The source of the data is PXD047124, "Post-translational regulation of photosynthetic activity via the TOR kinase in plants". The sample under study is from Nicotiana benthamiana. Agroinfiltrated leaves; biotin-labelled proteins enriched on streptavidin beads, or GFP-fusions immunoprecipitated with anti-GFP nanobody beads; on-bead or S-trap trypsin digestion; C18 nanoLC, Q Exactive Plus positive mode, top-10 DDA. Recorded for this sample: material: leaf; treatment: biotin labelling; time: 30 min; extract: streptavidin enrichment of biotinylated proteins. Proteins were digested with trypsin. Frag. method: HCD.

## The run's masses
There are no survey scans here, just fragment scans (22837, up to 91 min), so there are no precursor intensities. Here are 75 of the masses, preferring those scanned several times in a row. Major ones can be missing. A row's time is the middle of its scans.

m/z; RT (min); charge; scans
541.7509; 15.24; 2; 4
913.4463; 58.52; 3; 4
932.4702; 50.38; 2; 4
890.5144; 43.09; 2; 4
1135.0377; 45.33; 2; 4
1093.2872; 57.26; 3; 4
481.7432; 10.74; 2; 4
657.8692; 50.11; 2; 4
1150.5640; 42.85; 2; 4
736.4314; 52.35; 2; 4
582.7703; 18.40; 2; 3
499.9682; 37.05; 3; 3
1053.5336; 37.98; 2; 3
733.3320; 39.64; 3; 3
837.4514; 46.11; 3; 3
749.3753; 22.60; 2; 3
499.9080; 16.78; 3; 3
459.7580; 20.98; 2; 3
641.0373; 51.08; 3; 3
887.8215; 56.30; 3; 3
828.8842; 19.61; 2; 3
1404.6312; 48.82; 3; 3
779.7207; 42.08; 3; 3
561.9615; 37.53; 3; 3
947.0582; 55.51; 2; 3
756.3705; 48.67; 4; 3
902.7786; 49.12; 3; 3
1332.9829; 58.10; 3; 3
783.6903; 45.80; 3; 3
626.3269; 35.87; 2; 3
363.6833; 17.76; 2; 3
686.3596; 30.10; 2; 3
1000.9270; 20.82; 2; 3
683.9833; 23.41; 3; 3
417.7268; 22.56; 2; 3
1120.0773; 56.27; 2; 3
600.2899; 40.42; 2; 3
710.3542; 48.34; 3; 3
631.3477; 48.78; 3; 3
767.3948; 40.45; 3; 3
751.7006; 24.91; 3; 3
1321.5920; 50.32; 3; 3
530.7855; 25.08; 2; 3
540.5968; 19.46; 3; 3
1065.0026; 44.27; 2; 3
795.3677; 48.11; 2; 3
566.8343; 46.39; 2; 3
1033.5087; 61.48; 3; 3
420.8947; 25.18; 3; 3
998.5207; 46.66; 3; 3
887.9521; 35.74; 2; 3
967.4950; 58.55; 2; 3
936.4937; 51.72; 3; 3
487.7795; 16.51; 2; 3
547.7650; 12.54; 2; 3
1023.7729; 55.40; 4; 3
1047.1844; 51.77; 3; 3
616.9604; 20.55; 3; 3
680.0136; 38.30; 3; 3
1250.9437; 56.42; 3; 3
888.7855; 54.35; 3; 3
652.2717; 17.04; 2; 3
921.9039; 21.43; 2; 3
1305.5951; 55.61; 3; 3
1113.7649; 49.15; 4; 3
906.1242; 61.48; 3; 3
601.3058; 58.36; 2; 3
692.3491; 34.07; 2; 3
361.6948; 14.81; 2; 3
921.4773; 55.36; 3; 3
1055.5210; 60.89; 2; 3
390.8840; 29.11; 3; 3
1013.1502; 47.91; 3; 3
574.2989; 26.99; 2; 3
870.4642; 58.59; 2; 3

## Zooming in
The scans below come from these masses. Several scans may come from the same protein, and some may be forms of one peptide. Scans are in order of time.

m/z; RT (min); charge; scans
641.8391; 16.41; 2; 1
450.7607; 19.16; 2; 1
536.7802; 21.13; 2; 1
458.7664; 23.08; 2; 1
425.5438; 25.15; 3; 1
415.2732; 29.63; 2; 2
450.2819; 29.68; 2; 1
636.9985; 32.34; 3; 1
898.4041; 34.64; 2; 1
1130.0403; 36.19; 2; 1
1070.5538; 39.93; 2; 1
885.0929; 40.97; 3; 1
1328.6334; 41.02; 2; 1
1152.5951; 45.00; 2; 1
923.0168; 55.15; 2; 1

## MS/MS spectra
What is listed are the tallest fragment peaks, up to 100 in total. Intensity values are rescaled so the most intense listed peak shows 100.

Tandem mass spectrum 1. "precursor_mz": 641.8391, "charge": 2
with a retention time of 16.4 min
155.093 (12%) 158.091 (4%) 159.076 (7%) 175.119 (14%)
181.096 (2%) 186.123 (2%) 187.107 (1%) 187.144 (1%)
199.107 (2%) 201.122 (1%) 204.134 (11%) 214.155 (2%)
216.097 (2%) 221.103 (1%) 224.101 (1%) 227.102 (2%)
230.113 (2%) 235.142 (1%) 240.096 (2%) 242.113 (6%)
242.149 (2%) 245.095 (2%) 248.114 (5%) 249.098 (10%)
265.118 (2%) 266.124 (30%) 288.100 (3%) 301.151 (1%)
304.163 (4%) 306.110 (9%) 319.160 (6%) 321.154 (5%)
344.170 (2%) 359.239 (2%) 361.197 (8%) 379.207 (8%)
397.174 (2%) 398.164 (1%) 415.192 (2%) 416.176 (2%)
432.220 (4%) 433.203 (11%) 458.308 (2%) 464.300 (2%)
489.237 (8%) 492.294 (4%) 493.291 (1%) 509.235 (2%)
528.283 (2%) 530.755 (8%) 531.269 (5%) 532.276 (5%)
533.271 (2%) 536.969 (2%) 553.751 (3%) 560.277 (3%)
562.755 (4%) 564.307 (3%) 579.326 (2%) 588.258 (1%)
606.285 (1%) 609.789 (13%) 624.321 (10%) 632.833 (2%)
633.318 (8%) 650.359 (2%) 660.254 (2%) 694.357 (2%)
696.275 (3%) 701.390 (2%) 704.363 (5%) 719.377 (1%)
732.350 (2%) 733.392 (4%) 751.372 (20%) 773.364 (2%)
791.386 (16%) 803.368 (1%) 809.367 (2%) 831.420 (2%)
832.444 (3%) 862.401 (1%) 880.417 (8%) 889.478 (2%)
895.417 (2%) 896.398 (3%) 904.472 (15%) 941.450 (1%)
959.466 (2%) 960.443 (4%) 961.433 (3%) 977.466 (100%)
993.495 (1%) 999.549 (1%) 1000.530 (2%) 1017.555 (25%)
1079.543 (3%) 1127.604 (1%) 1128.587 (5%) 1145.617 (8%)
What it could be: {"HQLISATVNDGK": "99%"}
Labelled peaks: 186.123 y2-H2O, 187.107 y2-NH3, 204.134 y2, 248.114 b2-H2O, 249.098 b2-NH3, 266.124 b2, 301.151 y3-H2O, 319.160 y3, 344.170 y7-NH3++, 361.197 b3-H2O, 379.207 b3, 415.192 y4-H2O, 416.176 y4-NH3, 433.203 y4, 464.300 a4, 492.294 b4, 531.269 b10-H2O++, 532.276 y5, 560.277 b11-NH3++, 564.307 y11-H2O++, 579.326 b5, 632.833 precursor-H2O++, 633.318 y6, 650.359 b6, 704.363 y7, 733.392 b7-H2O, 791.386 y8, 904.472 y9, 999.549 y10-H2O, 1000.530 y10-NH3, 1017.555 y10, 1079.543 b10, 1127.604 y11-H2O, 1128.587 y11-NH3, 1145.617 y11
Likely interfering peptide: SAM(+15.99)PEGYVQER (2+, m/z 641.79): 159.076 b2, 175.119 y1, 304.163 y2, 306.110 b3, 432.220 y3, 751.372 y6, 880.417 y7, 977.466 y8

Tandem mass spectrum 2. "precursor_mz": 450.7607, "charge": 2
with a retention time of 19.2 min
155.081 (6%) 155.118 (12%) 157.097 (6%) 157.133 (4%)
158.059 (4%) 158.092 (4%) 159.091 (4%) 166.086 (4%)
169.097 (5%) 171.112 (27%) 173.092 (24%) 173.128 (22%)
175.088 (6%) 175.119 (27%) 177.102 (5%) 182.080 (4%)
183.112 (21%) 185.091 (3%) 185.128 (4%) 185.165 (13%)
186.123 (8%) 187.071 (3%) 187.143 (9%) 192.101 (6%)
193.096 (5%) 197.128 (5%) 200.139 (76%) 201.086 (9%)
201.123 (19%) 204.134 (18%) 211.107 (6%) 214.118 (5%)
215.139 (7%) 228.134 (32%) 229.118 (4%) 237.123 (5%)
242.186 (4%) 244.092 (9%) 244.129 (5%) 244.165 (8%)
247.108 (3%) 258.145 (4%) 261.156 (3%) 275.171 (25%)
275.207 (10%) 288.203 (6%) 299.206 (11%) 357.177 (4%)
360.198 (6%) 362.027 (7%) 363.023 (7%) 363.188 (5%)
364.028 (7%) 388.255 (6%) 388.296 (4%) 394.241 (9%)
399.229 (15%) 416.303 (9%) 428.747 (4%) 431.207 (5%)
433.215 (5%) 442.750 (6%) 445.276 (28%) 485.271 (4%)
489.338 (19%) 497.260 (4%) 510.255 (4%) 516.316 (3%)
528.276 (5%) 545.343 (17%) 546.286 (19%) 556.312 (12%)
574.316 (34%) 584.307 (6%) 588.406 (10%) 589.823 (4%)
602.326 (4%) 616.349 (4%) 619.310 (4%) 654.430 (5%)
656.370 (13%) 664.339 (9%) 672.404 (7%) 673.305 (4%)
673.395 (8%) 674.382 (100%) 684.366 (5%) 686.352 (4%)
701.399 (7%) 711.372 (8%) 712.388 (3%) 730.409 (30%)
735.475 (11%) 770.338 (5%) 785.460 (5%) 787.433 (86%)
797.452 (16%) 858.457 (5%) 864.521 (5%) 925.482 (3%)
What it could be: {"LGGVEGLAGK": "99%"}
Labelled peaks: 171.112 b2, 186.123 y2-H2O, 200.139 a3, 204.134 y2, 214.118 internal GGV, 228.134 b3, 258.145 y3-NH3, 275.171 y3, 388.255 y4, 445.276 y5, 556.312 y6-H2O, 574.316 y6, 730.409 y8, 787.433 y9
Likely interfering peptide: TAAENEFVTLKK (3+, m/z 450.91): 173.092 b2, 244.129 b3, 275.207 y2, 489.338 y4, 588.406 y5, 735.475 y6, 864.521 y7

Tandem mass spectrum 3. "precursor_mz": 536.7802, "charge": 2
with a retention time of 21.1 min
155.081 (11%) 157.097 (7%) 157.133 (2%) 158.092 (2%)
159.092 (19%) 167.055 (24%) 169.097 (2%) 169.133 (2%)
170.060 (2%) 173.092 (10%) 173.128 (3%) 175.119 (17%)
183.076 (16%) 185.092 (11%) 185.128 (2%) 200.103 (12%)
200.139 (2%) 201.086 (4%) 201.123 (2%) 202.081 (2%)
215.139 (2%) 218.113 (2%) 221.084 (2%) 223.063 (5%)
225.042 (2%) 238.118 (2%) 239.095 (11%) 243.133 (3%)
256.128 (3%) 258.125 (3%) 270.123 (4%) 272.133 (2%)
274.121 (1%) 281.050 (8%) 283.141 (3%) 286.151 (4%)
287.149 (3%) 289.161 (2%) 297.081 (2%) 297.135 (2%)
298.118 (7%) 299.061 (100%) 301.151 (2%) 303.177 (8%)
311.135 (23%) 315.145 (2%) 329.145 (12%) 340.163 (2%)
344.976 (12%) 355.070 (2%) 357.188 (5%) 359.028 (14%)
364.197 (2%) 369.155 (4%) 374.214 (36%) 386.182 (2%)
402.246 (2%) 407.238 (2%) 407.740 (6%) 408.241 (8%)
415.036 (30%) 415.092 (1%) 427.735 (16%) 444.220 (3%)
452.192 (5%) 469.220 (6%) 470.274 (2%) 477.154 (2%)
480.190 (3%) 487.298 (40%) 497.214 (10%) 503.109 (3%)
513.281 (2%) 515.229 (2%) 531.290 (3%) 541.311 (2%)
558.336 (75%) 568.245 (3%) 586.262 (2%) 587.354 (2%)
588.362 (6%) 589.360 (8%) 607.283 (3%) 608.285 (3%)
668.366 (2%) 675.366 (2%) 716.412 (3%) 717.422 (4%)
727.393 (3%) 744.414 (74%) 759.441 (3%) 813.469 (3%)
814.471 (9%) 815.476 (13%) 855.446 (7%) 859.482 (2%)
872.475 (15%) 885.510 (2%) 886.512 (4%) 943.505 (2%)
What it could be: {"EAQWALAQR": "99%"}
Labelled peaks: 157.133 internal AL-CO, 158.092 y1-NH3, 159.092 immonium W, 173.092 a2, 175.119 y1, 183.076 b2-H2O, 185.128 internal AL, 200.103 internal AQ, 201.086 b2, 258.125 internal WA, 286.151 y2-NH3, 287.149 internal QW-CO, 301.151 a3, 303.177 y2, 311.135 b3-H2O, 315.145 internal QW, 329.145 b3, 357.188 y3-NH3, 364.197 y6-NH3++, 374.214 y3, 386.182 internal AQW, 470.274 y4-NH3, 487.298 y4, 497.214 b4-H2O, 515.229 b4, 541.311 y5-NH3, 558.336 y5, 568.245 b5-H2O, 586.262 b5, 727.393 y6-NH3, 744.414 y6, 855.446 y7-NH3, 872.475 y7, 943.505 y8

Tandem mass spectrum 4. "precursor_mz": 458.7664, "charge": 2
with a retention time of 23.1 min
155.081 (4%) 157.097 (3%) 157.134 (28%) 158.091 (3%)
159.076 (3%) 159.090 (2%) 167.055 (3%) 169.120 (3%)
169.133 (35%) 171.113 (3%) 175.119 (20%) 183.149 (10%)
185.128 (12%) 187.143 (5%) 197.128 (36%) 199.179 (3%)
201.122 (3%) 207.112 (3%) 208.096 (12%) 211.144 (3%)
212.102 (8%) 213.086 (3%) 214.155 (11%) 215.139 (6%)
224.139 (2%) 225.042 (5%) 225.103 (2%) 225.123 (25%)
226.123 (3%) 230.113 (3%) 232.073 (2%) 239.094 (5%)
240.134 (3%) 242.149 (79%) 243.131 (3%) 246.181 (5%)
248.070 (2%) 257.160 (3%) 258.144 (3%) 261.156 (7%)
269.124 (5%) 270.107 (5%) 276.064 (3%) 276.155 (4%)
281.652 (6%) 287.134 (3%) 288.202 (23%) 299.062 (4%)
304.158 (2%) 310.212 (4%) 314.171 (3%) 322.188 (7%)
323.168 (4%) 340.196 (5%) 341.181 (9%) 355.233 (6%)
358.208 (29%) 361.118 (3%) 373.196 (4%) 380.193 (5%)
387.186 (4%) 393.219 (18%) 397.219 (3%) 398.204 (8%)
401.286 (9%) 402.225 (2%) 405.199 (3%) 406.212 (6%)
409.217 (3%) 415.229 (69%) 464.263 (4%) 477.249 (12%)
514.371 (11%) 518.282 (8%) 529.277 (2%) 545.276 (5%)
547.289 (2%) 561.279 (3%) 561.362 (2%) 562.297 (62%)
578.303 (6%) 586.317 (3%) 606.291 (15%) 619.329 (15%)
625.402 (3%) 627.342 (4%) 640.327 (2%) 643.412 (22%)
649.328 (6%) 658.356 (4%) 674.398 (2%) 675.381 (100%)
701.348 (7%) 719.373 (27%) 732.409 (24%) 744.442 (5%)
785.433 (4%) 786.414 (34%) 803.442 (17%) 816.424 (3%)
What it could be: {"LQIFGPNK": "50%", "IQIFGPNK": "50%"}
Labelled peaks under the best match: 155.081 internal GP, 212.102 internal PN, 214.155 a2, 224.139 b2-H2O, 225.123 b2-NH3, 242.149 b2, 261.156 y2, 269.124 internal GPN, 281.652 y5++, 340.196 y3-H2O, 341.181 y3-NH3, 355.233 b3, 358.208 y3, 397.219 y4-H2O, 398.204 y4-NH3, 402.225 y7++, 415.229 y4, 545.276 y5-NH3, 562.297 y5, 658.356 y6-NH3, 675.381 y6, 786.414 y7-NH3, 803.442 y7

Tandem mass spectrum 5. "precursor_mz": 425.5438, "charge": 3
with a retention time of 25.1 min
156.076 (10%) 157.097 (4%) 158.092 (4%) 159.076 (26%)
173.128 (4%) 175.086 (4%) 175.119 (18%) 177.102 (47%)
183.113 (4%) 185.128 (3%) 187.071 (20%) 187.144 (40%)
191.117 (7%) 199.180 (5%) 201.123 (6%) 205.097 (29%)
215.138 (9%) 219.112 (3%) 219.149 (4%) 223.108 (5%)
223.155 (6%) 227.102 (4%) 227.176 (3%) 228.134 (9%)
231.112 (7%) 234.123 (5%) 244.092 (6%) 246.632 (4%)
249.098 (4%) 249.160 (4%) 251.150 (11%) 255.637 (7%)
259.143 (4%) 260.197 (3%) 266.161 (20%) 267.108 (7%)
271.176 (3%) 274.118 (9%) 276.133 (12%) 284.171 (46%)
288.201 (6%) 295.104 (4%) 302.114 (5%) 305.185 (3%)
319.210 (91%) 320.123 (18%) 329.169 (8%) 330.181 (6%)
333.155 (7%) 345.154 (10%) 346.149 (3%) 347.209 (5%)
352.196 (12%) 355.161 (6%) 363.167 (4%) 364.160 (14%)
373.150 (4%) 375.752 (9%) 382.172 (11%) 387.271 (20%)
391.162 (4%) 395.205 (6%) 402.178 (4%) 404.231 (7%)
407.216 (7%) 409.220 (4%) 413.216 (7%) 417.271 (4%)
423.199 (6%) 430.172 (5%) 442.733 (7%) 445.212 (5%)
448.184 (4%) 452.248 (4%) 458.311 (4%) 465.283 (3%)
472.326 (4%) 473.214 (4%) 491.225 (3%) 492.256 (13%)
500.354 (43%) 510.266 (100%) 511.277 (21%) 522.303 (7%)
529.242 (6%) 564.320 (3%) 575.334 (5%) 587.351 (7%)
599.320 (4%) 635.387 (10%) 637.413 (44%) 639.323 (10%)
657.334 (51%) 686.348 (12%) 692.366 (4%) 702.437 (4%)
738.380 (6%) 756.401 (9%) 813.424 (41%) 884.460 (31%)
What it could be: {"ADGFAGVFPEHK": "99%"}
Labelled peaks: 159.076 a2, 187.071 b2, 228.134 internal AGV, 244.092 b3, 246.632 y4-H2O++, 255.637 y4++, 266.161 y2-H2O, 276.133 internal GFA, 284.171 y2, 320.123 internal DGF, 329.169 y5++, 333.155 internal GFAG, 346.149 internal PEH-H2O, 363.167 a4, 364.160 internal PEH, 373.150 b4-H2O, 391.162 b4, 395.205 y3-H2O, 407.216 y7++, 413.216 y3, 442.733 y8++, 492.256 y4-H2O, 510.266 y4, 639.323 y5-H2O, 657.334 y5, 756.401 y6, 813.424 y7, 884.460 y8

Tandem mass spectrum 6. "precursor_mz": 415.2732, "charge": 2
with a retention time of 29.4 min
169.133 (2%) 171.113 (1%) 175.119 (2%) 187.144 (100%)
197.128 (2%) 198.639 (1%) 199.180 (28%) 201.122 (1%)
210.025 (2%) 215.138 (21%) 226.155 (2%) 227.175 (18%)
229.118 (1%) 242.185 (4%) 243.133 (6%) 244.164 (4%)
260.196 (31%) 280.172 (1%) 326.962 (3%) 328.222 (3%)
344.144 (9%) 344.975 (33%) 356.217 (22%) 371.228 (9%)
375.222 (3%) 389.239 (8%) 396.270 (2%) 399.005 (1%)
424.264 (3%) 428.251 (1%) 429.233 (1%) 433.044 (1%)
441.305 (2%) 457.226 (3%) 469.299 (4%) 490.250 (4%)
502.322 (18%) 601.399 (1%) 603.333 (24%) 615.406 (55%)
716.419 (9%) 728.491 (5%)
What it could be: {"TLILEIK": "50%", "TILLEIK": "50%"}
Labelled peaks under the best match: 187.144 a2, 197.128 b2-H2O, 199.180 internal LI-CO, 215.138 b2, 227.175 internal LI, 242.185 y2-H2O, 243.133 internal LE, 260.196 y2, 328.222 b3, 356.217 internal ILE, 371.228 y3-H2O, 389.239 y3, 441.305 b4, 469.299 internal LILE, 502.322 y4, 615.406 y5, 728.491 y6

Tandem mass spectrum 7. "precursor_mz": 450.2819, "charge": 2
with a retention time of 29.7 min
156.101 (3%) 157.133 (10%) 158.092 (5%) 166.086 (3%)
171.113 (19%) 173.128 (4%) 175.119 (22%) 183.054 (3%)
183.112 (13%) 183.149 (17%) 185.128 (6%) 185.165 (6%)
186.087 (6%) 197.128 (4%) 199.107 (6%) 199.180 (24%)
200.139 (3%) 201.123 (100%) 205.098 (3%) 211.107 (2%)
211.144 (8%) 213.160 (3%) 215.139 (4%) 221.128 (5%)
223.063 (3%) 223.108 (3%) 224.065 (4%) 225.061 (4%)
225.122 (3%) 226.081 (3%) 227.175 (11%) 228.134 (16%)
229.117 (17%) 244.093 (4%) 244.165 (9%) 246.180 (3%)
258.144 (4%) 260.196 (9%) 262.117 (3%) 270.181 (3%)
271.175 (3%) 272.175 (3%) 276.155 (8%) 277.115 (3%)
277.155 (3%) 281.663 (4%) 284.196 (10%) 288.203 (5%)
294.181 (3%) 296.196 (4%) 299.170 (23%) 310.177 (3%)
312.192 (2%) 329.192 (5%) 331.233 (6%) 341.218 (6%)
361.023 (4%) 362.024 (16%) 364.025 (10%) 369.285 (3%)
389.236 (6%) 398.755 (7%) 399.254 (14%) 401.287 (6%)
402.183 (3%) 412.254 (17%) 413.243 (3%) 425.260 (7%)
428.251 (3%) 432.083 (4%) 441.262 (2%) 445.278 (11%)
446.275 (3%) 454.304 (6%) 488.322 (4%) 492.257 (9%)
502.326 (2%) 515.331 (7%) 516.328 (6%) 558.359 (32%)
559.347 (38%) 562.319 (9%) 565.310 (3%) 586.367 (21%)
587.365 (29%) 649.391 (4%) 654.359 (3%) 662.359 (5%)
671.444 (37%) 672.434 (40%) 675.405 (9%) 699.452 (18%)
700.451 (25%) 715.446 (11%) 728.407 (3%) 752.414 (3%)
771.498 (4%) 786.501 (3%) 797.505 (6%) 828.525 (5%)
What it could be: {"AGVLGLIEK": "90%"}
Labelled peaks: 200.139 a3, 228.134 b3, 258.144 y2-H2O, 271.175 y5-H2O++, 276.155 y2, 341.218 b4, 389.236 y3, 502.326 y4, 559.347 y5, 672.434 y6, 771.498 y7, 828.525 y8

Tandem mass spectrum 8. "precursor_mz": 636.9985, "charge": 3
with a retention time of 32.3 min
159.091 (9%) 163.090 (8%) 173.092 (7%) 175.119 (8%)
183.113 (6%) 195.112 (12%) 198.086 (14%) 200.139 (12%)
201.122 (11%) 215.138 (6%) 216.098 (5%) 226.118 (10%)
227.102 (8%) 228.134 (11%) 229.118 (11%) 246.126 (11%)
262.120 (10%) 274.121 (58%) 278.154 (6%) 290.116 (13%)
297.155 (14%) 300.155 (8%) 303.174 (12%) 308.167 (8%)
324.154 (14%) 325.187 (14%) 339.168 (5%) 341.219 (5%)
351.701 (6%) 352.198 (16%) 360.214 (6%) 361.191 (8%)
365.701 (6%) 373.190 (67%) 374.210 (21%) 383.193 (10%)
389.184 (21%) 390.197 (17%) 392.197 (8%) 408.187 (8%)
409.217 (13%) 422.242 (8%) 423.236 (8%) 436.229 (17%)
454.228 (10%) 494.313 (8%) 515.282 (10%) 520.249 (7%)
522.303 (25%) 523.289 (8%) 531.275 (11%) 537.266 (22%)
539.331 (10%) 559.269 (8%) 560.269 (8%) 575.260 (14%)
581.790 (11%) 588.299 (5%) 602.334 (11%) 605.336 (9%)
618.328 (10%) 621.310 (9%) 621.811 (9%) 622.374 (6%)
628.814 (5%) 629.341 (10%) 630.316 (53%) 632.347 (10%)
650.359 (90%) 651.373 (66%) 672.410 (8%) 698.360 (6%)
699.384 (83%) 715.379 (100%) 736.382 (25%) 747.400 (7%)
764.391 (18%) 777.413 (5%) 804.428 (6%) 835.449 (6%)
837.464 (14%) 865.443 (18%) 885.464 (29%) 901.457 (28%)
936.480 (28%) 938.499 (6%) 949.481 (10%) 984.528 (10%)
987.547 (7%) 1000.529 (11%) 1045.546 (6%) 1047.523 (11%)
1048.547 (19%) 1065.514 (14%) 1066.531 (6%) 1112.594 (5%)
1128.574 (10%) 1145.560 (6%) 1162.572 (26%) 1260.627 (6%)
What it could be: {"TLHGLQPPEATNLFNEK": "99%"}
Labelled peaks: 215.138 b2, 324.154 internal PPE, 352.198 b3, 365.701 b7-NH3++, 374.210 b7++, 390.197 y3, 409.217 b4, 436.229 internal HGLQ, 522.303 b5, 537.266 y4, 581.790 y10++, 621.310 b12-H2O++, 621.811 b12-NH3++, 630.316 b12++, 632.347 b6-H2O, 650.359 b6, 764.391 y6, 865.443 y7, 936.480 y8, 1065.514 y9, 1128.574 b11-NH3, 1162.572 y10

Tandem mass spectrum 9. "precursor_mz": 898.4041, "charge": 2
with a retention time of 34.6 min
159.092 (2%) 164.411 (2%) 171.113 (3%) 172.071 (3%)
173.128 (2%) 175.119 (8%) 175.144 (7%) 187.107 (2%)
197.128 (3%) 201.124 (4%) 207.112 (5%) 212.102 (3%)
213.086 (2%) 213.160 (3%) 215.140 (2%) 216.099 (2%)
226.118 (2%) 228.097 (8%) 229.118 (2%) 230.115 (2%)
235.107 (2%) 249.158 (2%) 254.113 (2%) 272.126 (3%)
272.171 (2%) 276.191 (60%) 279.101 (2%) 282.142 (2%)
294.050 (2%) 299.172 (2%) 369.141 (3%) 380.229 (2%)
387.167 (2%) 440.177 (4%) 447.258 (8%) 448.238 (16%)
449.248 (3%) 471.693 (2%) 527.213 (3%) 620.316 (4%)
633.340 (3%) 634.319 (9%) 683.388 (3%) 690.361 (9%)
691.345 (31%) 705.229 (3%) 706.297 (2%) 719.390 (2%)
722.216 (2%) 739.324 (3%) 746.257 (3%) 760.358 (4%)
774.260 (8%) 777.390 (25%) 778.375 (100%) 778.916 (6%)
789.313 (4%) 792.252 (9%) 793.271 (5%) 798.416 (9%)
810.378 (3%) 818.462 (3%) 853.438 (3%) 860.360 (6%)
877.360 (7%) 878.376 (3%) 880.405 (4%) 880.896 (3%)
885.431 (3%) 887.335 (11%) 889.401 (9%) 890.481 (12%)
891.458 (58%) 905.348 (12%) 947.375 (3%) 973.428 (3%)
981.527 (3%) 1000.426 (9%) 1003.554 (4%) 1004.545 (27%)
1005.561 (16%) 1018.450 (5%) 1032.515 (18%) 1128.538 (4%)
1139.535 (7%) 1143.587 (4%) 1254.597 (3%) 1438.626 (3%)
What it could be: unassigned

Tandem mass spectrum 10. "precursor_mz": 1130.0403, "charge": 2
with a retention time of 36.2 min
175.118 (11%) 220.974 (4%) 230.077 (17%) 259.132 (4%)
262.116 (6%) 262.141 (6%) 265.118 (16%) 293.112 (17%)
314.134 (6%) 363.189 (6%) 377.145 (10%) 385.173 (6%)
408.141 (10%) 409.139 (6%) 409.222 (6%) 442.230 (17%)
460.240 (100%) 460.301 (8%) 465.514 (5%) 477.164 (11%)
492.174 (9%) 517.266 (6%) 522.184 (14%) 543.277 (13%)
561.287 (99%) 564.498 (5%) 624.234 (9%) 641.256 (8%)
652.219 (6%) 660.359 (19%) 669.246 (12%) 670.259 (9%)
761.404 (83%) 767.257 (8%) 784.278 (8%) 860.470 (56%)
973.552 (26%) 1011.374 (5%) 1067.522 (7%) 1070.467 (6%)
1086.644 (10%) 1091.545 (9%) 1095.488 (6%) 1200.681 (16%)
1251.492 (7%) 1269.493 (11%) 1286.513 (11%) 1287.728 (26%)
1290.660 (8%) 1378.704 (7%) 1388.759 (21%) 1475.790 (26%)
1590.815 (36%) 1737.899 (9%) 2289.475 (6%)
What it could be: {"YEDNFDSTSNLIVTVTPTDK": "99%"}
Labelled peaks: 230.077 internal DN, 262.116 internal NF, 262.141 y2, 265.118 a2, 293.112 b2, 314.134 internal PTD, 363.189 y3, 377.145 internal DNF, 408.141 b3, 442.230 y4-H2O, 460.240 y4, 492.174 internal DNFD, 522.184 b4, 543.277 y5-H2O, 561.287 y5, 641.256 a5, 652.219 b5-NH3, 660.359 y6, 669.246 b5, 761.404 y7, 767.257 b6-NH3, 784.278 b6, 860.470 y8, 973.552 y9, 1086.644 y10, 1200.681 y11, 1269.493 b11-NH3, 1286.513 b11, 1287.728 y12, 1388.759 y13, 1475.790 y14, 1590.815 y15, 1737.899 y16

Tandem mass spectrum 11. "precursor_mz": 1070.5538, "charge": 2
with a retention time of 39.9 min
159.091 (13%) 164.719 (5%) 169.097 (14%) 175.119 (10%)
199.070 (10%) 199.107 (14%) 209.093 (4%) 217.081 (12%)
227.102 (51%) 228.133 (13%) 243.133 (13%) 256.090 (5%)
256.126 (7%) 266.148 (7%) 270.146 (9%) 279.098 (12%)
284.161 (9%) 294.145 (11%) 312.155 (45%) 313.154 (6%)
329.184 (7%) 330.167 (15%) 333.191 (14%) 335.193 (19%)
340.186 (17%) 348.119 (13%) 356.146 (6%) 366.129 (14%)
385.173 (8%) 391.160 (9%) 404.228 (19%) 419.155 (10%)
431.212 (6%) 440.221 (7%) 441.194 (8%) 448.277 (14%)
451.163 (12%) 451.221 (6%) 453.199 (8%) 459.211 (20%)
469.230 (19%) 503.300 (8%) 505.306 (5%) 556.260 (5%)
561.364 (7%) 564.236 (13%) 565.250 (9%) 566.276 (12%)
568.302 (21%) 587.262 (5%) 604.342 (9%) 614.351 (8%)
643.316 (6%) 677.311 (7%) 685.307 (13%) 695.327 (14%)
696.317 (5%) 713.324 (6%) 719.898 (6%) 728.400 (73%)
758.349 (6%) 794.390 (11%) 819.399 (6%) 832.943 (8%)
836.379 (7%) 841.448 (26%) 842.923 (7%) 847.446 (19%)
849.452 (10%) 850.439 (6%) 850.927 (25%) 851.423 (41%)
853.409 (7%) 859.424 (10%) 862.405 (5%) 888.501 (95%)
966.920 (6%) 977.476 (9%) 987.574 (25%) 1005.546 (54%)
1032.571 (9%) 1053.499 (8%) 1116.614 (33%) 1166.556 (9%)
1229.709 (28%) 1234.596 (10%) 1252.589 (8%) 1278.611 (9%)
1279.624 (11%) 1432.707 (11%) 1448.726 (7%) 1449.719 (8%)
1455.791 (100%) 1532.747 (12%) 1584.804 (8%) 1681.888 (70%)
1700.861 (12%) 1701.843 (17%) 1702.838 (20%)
What it could be: {"ESIEPEPELEVPTELITSK": "99%"}
Labelled peaks: 199.070 b2-H2O, 199.107 internal PT, 209.093 internal EP-H2O, 217.081 b2, 227.102 internal EP, 243.133 internal IE, 312.155 b3-H2O, 330.167 b3, 335.193 y3, 340.186 internal IEP, 356.146 internal EPE, 431.212 a4, 441.194 b4-H2O, 448.277 y4, 453.199 internal EPEP, 459.211 b4, 469.230 internal IEPE, 556.260 b5, 561.364 y5, 568.302 internal PELEV, 685.307 b6, 695.327 internal PEPELE, 728.400 y13++, 832.943 y15-NH3++, 841.448 y15++, 888.501 y8, 987.574 y9, 1116.614 y10, 1229.709 y11, 1234.596 b11-H2O, 1252.589 b11, 1455.791 y13, 1681.888 y15

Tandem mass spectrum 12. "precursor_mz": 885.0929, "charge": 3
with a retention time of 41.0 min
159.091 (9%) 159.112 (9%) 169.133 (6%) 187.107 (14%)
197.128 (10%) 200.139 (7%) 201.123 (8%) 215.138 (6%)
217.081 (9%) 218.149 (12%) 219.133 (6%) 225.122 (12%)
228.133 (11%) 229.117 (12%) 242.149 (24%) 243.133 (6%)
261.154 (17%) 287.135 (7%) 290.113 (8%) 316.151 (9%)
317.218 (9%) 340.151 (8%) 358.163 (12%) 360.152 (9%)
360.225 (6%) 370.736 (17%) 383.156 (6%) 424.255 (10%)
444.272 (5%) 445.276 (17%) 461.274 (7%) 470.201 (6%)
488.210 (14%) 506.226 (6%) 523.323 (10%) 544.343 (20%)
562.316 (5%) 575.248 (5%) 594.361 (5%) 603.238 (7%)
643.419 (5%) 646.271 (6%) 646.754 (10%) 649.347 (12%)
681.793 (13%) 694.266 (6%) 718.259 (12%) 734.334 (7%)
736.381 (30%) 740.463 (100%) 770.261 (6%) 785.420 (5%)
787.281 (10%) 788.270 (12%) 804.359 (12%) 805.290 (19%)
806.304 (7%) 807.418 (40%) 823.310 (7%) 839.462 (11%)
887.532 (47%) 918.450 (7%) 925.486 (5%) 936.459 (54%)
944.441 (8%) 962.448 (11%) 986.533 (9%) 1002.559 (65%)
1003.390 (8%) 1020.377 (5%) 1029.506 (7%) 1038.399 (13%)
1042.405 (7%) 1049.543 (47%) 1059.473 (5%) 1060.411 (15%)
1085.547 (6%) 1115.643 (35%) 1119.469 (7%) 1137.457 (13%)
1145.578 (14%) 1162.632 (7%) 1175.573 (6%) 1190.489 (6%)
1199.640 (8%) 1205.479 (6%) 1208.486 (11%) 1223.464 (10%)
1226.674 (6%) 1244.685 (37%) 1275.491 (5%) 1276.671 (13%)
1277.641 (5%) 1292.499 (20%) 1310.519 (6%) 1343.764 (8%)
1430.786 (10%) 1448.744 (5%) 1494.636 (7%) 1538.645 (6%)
What it could be: {"TDSEGGFESGAVAAANLLEASNTTVGGK": "90%"}
Labelled peaks: 187.107 y2-NH3, 217.081 b2, 261.154 y3, 360.225 y4, 461.274 y5, 562.316 y6, 694.266 b7, 805.290 b8-H2O, 823.310 b8, 1020.377 b11-H2O, 1038.399 b11, 1119.469 b12-H2O, 1137.457 b12, 1175.573 y25++, 1190.489 b13-H2O, 1208.486 b13

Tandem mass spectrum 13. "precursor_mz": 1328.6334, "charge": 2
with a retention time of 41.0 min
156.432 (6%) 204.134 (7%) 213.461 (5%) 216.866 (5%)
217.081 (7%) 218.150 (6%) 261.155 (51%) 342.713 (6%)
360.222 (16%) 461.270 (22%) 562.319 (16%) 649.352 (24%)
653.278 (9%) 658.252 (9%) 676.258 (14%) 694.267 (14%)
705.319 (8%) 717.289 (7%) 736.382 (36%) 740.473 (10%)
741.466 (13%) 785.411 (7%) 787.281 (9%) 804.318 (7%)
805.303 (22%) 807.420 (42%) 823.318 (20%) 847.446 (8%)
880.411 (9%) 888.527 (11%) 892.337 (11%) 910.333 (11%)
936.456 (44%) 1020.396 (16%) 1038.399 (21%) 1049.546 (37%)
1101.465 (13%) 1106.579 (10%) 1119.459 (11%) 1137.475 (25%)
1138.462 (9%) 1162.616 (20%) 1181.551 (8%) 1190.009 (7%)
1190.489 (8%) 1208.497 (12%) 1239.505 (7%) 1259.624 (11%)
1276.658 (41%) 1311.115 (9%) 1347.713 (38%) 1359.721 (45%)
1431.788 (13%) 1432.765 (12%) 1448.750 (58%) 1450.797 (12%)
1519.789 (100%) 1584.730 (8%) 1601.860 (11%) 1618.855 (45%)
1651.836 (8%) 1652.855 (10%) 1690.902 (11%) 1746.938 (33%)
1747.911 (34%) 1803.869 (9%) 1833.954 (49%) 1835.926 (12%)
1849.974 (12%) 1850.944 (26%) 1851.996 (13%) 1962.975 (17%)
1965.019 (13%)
What it could be: {"TDSEGGFESGAVAAANLLEASNTTVGGK picked at isotope +3": "50%", "TDSEGGFESGAVAAAN(+0.98)LLEASNTTVGGK picked at isotope +2": "20%", "TDSEGGFESGAVAAANLLEASN(+0.98)TTVGGK picked at isotope +2": "15%"}
Labelled peaks under the best match: 204.134 y2, 217.081 b2, 261.155 y3, 360.222 y4, 461.270 y5, 562.319 y6, 676.258 b7-H2O, 694.267 b7, 805.303 b8-H2O, 823.318 b8, 892.337 b9-H2O, 910.333 b9, 1020.396 b11-H2O, 1038.399 b11, 1119.459 b12-H2O, 1137.475 b12, 1190.489 b13-H2O, 1208.497 b13

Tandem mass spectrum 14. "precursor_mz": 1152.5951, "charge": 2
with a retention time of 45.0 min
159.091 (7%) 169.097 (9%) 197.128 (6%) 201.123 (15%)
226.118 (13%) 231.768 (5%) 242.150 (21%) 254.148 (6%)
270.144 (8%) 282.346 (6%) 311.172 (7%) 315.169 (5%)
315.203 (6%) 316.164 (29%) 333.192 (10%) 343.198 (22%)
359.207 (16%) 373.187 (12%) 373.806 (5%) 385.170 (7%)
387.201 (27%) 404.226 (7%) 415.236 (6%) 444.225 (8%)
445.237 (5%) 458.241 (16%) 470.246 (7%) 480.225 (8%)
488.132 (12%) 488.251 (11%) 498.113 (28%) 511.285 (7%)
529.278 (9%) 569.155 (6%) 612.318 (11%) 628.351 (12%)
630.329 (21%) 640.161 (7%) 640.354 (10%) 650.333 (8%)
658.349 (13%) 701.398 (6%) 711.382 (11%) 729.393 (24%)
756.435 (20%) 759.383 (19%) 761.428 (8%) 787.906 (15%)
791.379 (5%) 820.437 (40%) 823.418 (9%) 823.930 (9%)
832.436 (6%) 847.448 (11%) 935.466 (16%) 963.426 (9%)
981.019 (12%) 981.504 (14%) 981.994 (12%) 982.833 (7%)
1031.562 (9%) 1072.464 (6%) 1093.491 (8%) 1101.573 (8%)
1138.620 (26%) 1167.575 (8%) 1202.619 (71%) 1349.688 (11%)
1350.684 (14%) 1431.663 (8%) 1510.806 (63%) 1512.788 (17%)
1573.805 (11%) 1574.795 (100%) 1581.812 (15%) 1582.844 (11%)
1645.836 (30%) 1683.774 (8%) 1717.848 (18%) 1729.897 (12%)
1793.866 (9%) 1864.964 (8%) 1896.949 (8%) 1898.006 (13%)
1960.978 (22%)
What it could be: unassigned

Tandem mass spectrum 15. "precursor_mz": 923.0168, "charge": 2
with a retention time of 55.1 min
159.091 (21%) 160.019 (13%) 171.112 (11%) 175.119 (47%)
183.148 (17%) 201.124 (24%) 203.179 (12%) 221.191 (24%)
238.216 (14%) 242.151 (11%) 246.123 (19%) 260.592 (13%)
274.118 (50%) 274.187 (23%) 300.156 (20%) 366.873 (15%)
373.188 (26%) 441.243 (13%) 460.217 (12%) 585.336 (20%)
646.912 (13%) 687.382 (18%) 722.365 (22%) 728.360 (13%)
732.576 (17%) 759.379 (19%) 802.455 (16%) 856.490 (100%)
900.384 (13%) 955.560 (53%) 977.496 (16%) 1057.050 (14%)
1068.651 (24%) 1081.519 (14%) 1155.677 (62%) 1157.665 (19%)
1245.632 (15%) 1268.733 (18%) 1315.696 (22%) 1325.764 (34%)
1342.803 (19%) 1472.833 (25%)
What it could be: {"SWVFGLSLVGLTPLAER": "99%"}
Labelled peaks: 159.091 immonium W, 171.112 internal GL, 175.119 y1, 201.124 internal LS, 246.123 a2, 274.118 b2, 373.188 b3, 585.336 y5, 759.379 b7-H2O, 856.490 y8, 955.560 y9, 1068.651 y10, 1155.677 y11, 1268.733 y12, 1325.764 y13, 1472.833 y14

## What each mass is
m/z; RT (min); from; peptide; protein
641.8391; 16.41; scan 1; HQLISATVNDGK; 23 kDa subunit of oxygen evolving system of photosystem II (A0A1U7VUM0)
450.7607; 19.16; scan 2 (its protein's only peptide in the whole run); LGGVEGLAGK; Calcium-transporting ATPase (A0A1U7YCU2) (rests on one peptide)
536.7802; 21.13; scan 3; EAQWALAQR; Plasma membrane ATPase (A0A1U7YHG3)
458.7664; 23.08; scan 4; LQIFGPNK (I or L uncertain); Plasma membrane ATPase (A0A1U7YHG3)
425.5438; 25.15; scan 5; ADGFAGVFPEHK; Plasma membrane ATPase (A0A1U7YHG3)
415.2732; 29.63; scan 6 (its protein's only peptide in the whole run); TLILEIK (I or L uncertain); Uncharacterized protein LOC104216240 (A0A1U7VQD5) (rests on one peptide)
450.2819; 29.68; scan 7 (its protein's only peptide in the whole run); AGVLGLIEK; Uncharacterized protein ycf23 (A0A1U7YGZ6) (rests on one peptide)
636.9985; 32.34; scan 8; TLHGLQPPEATNLFNEK; Plasma membrane ATPase (A0A1U7YHG3)
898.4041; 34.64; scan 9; no label; -
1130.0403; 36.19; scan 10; YEDNFDSTSNLIVTVTPTDK; 23 kDa subunit of oxygen evolving system of photosystem II (A0A1U7VUM0)
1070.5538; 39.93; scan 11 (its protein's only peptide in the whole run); ESIEPEPELEVPTELITSK; Stromal processing peptidase, chloroplastic (A0A1S4CGA9) (rests on one peptide)
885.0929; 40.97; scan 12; TDSEGGFESGAVAAANLLEASNTTVGGK; a variant or close relative of 23 kDa subunit of oxygen evolving system of photosystem II (A0A1U7VUM0)
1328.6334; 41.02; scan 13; TDSEGGFESGAVAAANLLEASNTTVGGK picked at isotope +3 (uncertain); a variant or close relative of 23 kDa subunit of oxygen evolving system of photosystem II (A0A1U7VUM0)
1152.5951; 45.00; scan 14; no label; -
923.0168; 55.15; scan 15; SWVFGLSLVGLTPLAER; Vacuolar cation/proton exchanger (A0A1U7V760)

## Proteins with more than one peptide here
- Scans 1, 10, 12 and 13: 3 peptides of 23 kDa subunit of oxygen evolving system of photosystem II (LOC104217148, A0A1U7VUM0, Nicotiana sylvestris) or of its close relatives.
- Scans 3, 4, 5 and 8: 4 peptides of Plasma membrane ATPase (LOC104244523, A0A1U7YHG3, Nicotiana sylvestris). These scans cover residues 45-52, 561-572 and 875-900 of its 952 residues.